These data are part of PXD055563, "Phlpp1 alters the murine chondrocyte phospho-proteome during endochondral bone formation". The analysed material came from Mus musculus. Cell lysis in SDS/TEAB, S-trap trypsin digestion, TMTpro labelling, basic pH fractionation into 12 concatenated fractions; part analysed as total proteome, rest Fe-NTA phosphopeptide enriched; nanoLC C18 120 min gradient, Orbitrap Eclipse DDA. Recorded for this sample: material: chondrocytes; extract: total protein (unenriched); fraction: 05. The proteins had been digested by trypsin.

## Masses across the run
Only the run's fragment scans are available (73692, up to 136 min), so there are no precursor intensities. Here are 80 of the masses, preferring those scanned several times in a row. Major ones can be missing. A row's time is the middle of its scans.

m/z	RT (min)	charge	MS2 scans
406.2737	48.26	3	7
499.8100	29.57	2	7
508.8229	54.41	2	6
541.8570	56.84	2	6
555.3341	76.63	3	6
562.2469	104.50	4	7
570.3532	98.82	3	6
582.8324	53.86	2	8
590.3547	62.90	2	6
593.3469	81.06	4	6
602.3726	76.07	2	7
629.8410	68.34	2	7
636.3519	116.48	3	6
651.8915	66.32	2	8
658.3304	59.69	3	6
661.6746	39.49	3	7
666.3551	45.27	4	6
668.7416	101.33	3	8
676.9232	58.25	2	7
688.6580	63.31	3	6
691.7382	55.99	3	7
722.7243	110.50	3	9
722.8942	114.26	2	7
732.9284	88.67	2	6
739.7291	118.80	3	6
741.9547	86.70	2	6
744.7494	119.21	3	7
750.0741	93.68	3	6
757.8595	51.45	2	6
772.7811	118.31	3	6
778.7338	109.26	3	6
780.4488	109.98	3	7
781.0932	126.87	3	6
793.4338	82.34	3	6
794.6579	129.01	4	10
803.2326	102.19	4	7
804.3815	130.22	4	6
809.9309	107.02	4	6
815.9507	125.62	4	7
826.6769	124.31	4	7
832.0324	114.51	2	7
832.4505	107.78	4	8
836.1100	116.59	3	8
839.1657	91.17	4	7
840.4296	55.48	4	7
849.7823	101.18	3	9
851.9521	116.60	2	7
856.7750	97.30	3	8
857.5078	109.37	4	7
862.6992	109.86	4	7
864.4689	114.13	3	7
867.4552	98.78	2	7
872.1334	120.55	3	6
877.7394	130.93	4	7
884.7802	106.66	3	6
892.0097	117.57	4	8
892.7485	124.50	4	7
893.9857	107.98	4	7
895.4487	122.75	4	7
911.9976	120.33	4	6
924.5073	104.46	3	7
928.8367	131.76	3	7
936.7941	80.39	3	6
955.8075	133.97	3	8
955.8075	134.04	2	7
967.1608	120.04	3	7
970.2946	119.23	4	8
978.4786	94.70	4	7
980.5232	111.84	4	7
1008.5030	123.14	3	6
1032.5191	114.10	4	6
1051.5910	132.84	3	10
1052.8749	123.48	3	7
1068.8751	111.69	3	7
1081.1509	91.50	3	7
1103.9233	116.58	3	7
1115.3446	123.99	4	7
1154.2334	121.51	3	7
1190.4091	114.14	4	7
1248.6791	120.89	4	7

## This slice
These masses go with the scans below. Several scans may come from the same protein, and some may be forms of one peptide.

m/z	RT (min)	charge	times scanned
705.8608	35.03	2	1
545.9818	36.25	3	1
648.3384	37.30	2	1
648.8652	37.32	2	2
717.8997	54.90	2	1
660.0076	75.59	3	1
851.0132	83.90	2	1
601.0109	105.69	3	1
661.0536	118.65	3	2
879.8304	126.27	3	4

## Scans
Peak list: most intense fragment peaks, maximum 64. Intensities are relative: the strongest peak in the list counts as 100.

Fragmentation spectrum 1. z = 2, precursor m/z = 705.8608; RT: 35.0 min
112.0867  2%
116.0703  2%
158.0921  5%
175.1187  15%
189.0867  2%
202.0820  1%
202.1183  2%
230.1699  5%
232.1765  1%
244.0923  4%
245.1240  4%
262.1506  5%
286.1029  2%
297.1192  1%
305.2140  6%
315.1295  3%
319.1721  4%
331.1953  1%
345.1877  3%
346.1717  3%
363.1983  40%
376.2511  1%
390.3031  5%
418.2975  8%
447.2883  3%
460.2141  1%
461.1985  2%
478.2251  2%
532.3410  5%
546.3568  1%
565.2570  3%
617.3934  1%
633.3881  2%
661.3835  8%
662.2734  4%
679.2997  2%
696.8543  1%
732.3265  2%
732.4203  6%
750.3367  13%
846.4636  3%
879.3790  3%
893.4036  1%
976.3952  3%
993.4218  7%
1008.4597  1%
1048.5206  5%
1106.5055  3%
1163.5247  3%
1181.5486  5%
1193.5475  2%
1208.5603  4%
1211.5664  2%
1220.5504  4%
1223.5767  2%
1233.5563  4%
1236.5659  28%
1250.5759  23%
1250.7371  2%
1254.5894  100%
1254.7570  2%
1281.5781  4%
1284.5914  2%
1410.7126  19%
Explained peaks: 112.0867 -> immonium R-NH3 | 158.0921 -> y1-NH3 | 175.1187 -> y1 | 245.1240 -> y2-NH3 | 262.1506 -> y2 | 297.1192 -> int(NEA-H2O) | 305.2140 -> cleaved tag | 315.1295 -> int(NEA) | 345.1877 -> y3-H2O | 346.1717 -> y3-NH3 | 363.1983 -> y3 | 390.3031 -> a1 | 418.2975 -> b1 | 460.2141 -> y4-H2O | 461.1985 -> y4-NH3 | 478.2251 -> y4 | 532.3410 -> b2 | 565.2570 -> y5 | 633.3881 -> a3 | 661.3835 -> b3 | 662.2734 -> y6-NH3 | 679.2997 -> y6 | 696.8543 -> p-H2O++ | 732.3265 -> y7-H2O | 732.4203 -> b4 | 750.3367 -> y7 | 846.4636 -> b5 | 879.3790 -> y8 | 976.3952 -> y9-NH3 | 993.4218 -> y9 | 1048.5206 -> b7 | 1410.7126 -> p
Candidates, best first: {"[+304.2071]-LNEANSDTSR": "99%"}

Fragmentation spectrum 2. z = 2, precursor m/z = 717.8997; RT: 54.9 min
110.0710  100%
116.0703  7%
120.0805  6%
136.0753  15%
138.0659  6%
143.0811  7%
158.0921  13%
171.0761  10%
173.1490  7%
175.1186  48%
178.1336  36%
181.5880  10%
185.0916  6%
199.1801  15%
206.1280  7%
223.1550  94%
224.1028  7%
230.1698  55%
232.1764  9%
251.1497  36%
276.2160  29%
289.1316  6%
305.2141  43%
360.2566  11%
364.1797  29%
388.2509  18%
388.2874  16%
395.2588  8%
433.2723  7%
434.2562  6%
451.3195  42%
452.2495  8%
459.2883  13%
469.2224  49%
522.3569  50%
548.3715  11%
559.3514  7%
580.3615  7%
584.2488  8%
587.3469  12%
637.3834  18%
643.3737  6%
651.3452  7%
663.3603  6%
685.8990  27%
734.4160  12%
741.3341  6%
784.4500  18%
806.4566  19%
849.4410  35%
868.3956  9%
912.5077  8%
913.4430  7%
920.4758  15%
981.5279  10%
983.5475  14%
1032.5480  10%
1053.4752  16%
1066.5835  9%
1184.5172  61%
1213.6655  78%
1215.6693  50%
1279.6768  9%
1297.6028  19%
Explained peaks: 120.0805 -> immonium F | 305.2141 -> cleaved tag | 451.3195 -> y1 | 452.2495 -> b1 | 459.2883 -> b2-CH4SO | 522.3569 -> y2 | 587.3469 -> b3-CH4SO | 637.3834 -> y3 | 651.3452 -> b3 | 685.8990 -> p-CH4SO++ | 734.4160 -> b4-CH4SO | 784.4500 -> y4 | 849.4410 -> b5-CH4SO | 912.5077 -> y5 | 913.4430 -> b5 | 920.4758 -> b6-CH4SO | 983.5475 -> y6
Candidates, best first: {"[+304.2071]-M[+15.9949]AQFDAK[+304.2071]": "90%"}

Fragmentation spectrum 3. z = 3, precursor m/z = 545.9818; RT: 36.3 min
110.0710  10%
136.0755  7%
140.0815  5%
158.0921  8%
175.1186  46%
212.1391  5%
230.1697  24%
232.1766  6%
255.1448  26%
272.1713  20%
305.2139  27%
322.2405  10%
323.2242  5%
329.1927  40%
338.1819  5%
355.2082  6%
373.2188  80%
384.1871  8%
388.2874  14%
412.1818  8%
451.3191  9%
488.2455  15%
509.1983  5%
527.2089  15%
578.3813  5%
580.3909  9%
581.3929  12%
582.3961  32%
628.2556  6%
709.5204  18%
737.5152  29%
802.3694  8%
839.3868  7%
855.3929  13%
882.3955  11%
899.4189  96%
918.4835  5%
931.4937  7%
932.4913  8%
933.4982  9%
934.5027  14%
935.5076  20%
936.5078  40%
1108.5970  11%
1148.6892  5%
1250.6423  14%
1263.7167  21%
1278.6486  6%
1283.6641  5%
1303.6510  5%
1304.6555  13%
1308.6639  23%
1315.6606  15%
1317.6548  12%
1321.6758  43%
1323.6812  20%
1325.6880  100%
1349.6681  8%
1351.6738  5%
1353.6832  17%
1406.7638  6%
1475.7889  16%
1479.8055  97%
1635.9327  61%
Explained peaks: 158.0921 -> y1-NH3 | 175.1186 -> y1 | 255.1448 -> y2-NH3 | 272.1713 -> y2 | 305.2139 -> cleaved tag | 355.2082 -> y3-H2O | 373.2188 -> y3 | 412.1818 -> int(PGAGE) | 488.2455 -> y4 | 527.2089 -> int(PGAGED) | 709.5204 -> a1 | 737.5152 -> b1 | 802.3694 -> y8 | 882.3955 -> y9-NH3 | 899.4189 -> y9 | 1148.6892 -> b6 | 1263.7167 -> b7 | 1635.9327 -> p
Candidates, best first: {"[+304.2071]-K[+304.2071]PGAGEDTPR": "99%"}

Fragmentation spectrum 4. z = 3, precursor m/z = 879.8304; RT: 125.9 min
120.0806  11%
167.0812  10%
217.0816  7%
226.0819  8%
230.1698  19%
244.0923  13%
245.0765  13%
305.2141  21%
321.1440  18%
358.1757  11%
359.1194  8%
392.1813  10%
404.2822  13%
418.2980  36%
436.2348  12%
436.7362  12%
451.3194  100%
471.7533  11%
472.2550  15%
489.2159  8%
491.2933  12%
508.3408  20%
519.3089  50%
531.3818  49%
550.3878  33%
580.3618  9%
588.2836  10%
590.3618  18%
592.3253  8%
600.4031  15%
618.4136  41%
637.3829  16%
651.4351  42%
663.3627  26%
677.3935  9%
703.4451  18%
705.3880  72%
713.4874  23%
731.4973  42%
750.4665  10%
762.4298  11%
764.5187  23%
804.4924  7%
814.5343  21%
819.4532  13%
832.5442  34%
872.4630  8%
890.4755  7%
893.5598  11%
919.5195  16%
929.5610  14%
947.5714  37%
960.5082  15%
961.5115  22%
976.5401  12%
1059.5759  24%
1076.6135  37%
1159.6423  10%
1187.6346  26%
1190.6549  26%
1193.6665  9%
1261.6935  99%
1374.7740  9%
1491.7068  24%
Explained peaks: 305.2141 -> cleaved tag | 358.1757 -> int(PPY) | 451.3194 -> y1 | 489.2159 -> int(PPYM) | 491.2933 -> b1 | 508.3408 -> y2 | 588.2836 -> int(PPYMV) | 590.3618 -> b2 | 637.3829 -> y3 | 677.3935 -> y9++ | 703.4451 -> b3 | 750.4665 -> y4 | 804.4924 -> b4 | 919.5195 -> b5 | 976.5401 -> b6 | 1159.6423 -> a8 | 1187.6346 -> b8
Candidates, best first: {"[+304.2071]-WVLTDGPNPPYMVLLEGK[+304.2071]": "90%"}

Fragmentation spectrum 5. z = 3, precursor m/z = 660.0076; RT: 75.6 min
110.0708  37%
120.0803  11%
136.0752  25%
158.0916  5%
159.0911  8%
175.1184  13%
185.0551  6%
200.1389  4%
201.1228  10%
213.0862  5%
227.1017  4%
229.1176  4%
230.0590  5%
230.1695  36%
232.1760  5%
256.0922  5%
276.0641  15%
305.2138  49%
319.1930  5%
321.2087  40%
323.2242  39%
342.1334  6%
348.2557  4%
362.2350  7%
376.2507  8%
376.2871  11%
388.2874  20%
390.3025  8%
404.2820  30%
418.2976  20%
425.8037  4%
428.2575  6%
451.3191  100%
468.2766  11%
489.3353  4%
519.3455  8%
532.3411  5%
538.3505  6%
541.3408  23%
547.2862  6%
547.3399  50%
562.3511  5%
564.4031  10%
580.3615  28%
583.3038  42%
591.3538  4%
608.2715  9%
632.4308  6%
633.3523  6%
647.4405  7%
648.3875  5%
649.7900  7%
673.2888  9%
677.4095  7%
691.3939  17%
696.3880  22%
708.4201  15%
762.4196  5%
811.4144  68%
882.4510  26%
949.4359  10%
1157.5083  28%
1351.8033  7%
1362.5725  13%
Explained peaks: 136.0752 -> immonium Y | 305.2138 -> cleaved tag | 451.3191 -> y1 | 468.2766 -> b1 | 562.3511 -> y2-H2O | 580.3615 -> y2 | 583.3038 -> b2 | 691.3939 -> y3-NH3 | 696.3880 -> b3 | 708.4201 -> y3 | 811.4144 -> b4 | 882.4510 -> b5 | 1157.5083 -> b7
Candidates, best first: {"[+304.2071]-YDLDAC[+57.0215]DIQEK[+304.2071]": "99%"}

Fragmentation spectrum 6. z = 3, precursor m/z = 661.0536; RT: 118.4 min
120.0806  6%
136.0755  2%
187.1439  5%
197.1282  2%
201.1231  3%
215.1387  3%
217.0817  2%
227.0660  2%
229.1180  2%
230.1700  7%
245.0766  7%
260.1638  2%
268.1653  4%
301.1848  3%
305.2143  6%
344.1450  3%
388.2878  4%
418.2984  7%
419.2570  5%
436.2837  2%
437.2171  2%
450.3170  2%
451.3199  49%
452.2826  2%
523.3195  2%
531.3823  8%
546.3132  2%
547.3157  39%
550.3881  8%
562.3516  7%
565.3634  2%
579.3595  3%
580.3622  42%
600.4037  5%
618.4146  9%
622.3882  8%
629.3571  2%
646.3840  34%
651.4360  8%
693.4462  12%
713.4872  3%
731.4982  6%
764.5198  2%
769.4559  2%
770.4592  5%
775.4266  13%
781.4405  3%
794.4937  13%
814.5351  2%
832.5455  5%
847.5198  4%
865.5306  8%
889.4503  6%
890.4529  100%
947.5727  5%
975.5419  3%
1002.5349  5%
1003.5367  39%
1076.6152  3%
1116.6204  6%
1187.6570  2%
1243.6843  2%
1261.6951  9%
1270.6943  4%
Explained peaks: 187.1439 -> int(TL-CO) | 197.1282 -> int(TL-H2O) | 201.1231 -> int(VE-CO) | 215.1387 -> int(TL) | 217.0817 -> int(ED-CO) | 227.0660 -> int(ED-H2O) | 229.1180 -> int(VE) | 245.0766 -> int(ED) | 305.2143 -> cleaved tag | 344.1450 -> int(VED) | 419.2570 -> b1 | 451.3199 -> y1 | 547.3157 -> b2 | 562.3516 -> y2-H2O | 580.3622 -> y2 | 629.3571 -> b3-NH3 | 646.3840 -> b3 | 693.4462 -> y3 | 775.4266 -> b4 | 794.4937 -> y4 | 847.5198 -> y5-H2O | 865.5306 -> y5 | 890.4529 -> b5 | 975.5419 -> a6 | 1003.5367 -> b6 | 1116.6204 -> b7 | 1187.6570 -> b8 | 1270.6943 -> b9-H2O
Candidates, best first: {"[+304.2071]-NQVEDLLATLEK[+304.2071]": "99%"}

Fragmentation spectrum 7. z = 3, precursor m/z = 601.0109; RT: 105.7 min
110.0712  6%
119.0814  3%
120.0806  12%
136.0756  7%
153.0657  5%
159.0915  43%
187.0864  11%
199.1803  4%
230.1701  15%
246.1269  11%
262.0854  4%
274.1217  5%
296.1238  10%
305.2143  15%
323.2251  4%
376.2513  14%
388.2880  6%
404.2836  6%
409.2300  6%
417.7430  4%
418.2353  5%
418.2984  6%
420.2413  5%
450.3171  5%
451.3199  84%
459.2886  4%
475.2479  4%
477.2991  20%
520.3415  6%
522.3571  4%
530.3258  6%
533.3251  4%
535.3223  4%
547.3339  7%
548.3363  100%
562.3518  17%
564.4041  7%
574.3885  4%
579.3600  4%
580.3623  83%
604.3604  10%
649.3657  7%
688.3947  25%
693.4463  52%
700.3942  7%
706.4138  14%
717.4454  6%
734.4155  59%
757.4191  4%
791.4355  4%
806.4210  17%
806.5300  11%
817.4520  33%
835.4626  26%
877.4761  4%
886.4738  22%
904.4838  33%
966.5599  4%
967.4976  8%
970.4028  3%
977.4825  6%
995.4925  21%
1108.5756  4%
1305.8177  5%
Explained peaks: 159.0915 -> immonium W | 246.1269 -> int(C[+57.0215]L-CO) | 262.0854 -> int(TC[+57.0215]) | 274.1217 -> int(C[+57.0215]L) | 305.2143 -> cleaved tag | 376.2513 -> b1 | 451.3199 -> y1 | 459.2886 -> b2-H2O | 477.2991 -> b2 | 520.3415 -> a3 | 530.3258 -> b3-H2O | 548.3363 -> b3 | 562.3518 -> y2-H2O | 580.3623 -> y2 | 693.4463 -> y3 | 734.4155 -> b4 | 806.5300 -> y4 | 817.4520 -> b5-H2O | 835.4626 -> b5 | 966.5599 -> y5 | 967.4976 -> a6 | 977.4825 -> b6-H2O | 995.4925 -> b6 | 1108.5756 -> b7
Candidates, best first: {"[+304.2071]-ATAWTC[+57.0215]LLEK[+304.2071]": "99%"}

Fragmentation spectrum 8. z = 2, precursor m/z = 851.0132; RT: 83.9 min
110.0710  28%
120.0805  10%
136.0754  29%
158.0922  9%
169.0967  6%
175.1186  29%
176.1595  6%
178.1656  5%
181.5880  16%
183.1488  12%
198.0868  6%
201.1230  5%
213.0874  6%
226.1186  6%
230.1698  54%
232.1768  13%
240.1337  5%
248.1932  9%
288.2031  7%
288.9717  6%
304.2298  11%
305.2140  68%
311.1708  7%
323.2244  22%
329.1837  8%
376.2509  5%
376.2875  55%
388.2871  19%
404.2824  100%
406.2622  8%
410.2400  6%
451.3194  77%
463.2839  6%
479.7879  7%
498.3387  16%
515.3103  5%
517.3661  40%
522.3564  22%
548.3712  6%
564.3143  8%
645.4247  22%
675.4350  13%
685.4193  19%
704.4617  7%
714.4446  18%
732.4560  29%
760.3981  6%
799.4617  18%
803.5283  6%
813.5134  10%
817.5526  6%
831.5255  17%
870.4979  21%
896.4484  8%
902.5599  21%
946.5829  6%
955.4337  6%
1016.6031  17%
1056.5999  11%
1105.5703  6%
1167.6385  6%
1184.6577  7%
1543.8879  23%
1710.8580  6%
Explained peaks: 136.0754 -> immonium Y | 305.2140 -> cleaved tag | 311.1708 -> int(IQS-H2O) | 329.1837 -> int(IQS) | 376.2875 -> a1 | 404.2824 -> b1 | 451.3194 -> y1 | 517.3661 -> b2 | 522.3564 -> y2 | 645.4247 -> b3 | 685.4193 -> y3 | 704.4617 -> a4 | 714.4446 -> b4-H2O | 732.4560 -> b4 | 799.4617 -> y4 | 803.5283 -> a5 | 813.5134 -> b5-H2O | 831.5255 -> b5 | 870.4979 -> y5 | 902.5599 -> b6 | 1016.6031 -> b7 | 1056.5999 -> y7 | 1167.6385 -> y8-NH3 | 1184.6577 -> y8
Candidates, best first: {"[+304.2071]-VIQSVANYAK[+304.2071]": "99%"}

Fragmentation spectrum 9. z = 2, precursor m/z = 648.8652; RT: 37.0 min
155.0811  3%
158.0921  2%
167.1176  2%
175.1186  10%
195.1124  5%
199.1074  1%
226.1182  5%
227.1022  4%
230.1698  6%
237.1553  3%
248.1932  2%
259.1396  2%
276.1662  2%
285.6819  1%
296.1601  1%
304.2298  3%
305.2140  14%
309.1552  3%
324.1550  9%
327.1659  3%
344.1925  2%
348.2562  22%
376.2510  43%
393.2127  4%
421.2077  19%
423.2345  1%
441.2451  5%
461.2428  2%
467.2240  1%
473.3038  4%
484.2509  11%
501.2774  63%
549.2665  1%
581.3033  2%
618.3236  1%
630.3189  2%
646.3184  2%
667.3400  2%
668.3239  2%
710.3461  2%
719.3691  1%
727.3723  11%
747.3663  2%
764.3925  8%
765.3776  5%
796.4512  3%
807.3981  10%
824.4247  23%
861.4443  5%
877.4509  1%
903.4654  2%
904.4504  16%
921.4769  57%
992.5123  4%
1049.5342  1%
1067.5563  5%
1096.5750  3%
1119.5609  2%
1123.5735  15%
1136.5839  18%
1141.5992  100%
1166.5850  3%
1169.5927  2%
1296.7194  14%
Explained peaks: 155.0811 -> int(PG) | 158.0921 -> y1-NH3 | 167.1176 -> int(PP-CO) | 175.1186 -> y1 | 195.1124 -> int(PP) | 199.1074 -> int(PE-CO) | 226.1182 -> int(PGA) | 227.1022 -> int(PE) | 259.1396 -> y2-NH3 | 276.1662 -> y2 | 305.2140 -> cleaved tag | 324.1550 -> int(PPE) | 327.1659 -> int(PGAT) | 348.2562 -> a1 | 376.2510 -> b1 | 421.2077 -> int(PPPE) | 461.2428 -> y9++ | 473.3038 -> b2 | 484.2509 -> y5-NH3 | 501.2774 -> y5 | 549.2665 -> int(PPEPGA) | 630.3189 -> y6 | 710.3461 -> y7-NH3 | 727.3723 -> y7 | 796.4512 -> b5 | 807.3981 -> y8-NH3 | 824.4247 -> y8 | 903.4654 -> y9-H2O | 904.4504 -> y9-NH3 | 921.4769 -> y9 | 1296.7194 -> p
Candidates, best first: {"[+304.2071]-APPPEPGATR": "99%"}

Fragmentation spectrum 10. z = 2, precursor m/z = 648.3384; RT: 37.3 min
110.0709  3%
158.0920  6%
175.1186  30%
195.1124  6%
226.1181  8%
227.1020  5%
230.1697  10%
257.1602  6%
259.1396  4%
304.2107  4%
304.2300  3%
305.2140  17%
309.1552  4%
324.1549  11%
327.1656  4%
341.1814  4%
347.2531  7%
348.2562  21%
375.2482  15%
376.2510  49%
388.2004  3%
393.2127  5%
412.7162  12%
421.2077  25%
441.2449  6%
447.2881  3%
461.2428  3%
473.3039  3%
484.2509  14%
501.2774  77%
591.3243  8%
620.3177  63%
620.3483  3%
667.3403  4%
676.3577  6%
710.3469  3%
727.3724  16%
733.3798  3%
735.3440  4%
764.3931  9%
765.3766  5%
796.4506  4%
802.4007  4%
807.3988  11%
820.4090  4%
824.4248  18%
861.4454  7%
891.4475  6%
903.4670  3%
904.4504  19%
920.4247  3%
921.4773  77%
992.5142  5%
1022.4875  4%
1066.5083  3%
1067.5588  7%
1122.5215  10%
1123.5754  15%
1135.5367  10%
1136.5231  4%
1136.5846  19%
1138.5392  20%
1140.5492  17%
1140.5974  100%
Explained peaks: 158.0920 -> y1-NH3 | 175.1186 -> y1 | 257.1602 -> y2-NH3 | 305.2140 -> cleaved tag | 348.2562 -> a1 | 376.2510 -> b1 | 388.2004 -> y3-NH3 | 447.2881 -> b2 | 620.3177 -> y6 | 676.3577 -> b4 | 733.3798 -> b5 | 735.3440 -> y7 | 802.4007 -> b6-H2O | 820.4090 -> b6 | 891.4475 -> b7 | 920.4247 -> y9 | 1022.4875 -> b8
Candidates, best first: {"[+304.2071]-AANN[+0.9840]GSAMVR": "99%"}

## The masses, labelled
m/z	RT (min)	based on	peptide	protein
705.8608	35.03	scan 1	[+304.2071]-LNEANSDTSR	Ranbp3
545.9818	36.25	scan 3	[+304.2071]-K[+304.2071]PGAGEDTPR	Gak
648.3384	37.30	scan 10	[+304.2071]-AANN[+0.9840]GSAMVR	Edc4
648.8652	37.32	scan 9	[+304.2071]-APPPEPGATR	Ranbp3
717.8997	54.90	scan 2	[+304.2071]-M[+15.9949]AQFDAK[+304.2071]	Eef1g
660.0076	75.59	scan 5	[+304.2071]-YDLDAC[+57.0215]DIQEK[+304.2071]	Gak
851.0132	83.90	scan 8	[+304.2071]-VIQSVANYAK[+304.2071]	Gak
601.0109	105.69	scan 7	[+304.2071]-ATAWTC[+57.0215]LLEK[+304.2071]	Ranbp3
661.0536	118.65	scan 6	[+304.2071]-NQVEDLLATLEK[+304.2071]	Ncstn
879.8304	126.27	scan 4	[+304.2071]-WVLTDGPNPPYMVLLEGK[+304.2071]	Ncstn

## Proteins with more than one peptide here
- Scans 1, 7 and 9: 3 peptides of Ran-binding protein 3 (Ranbp3, Q9CT10). These scans cover residues 261-270, 303-312 and 447-456 of its 491 residues.
- Scans 3, 5 and 8: 3 peptides of Cyclin-G-associated kinase (Gak, Q99KY4). These scans cover residues 394-403, 684-694 and 840-849 of its 1305 residues.
- Scans 4 and 6: 2 peptides of Nicastrin (Ncstn, P57716). These scans cover residues 83-100 and 391-402 of its 708 residues.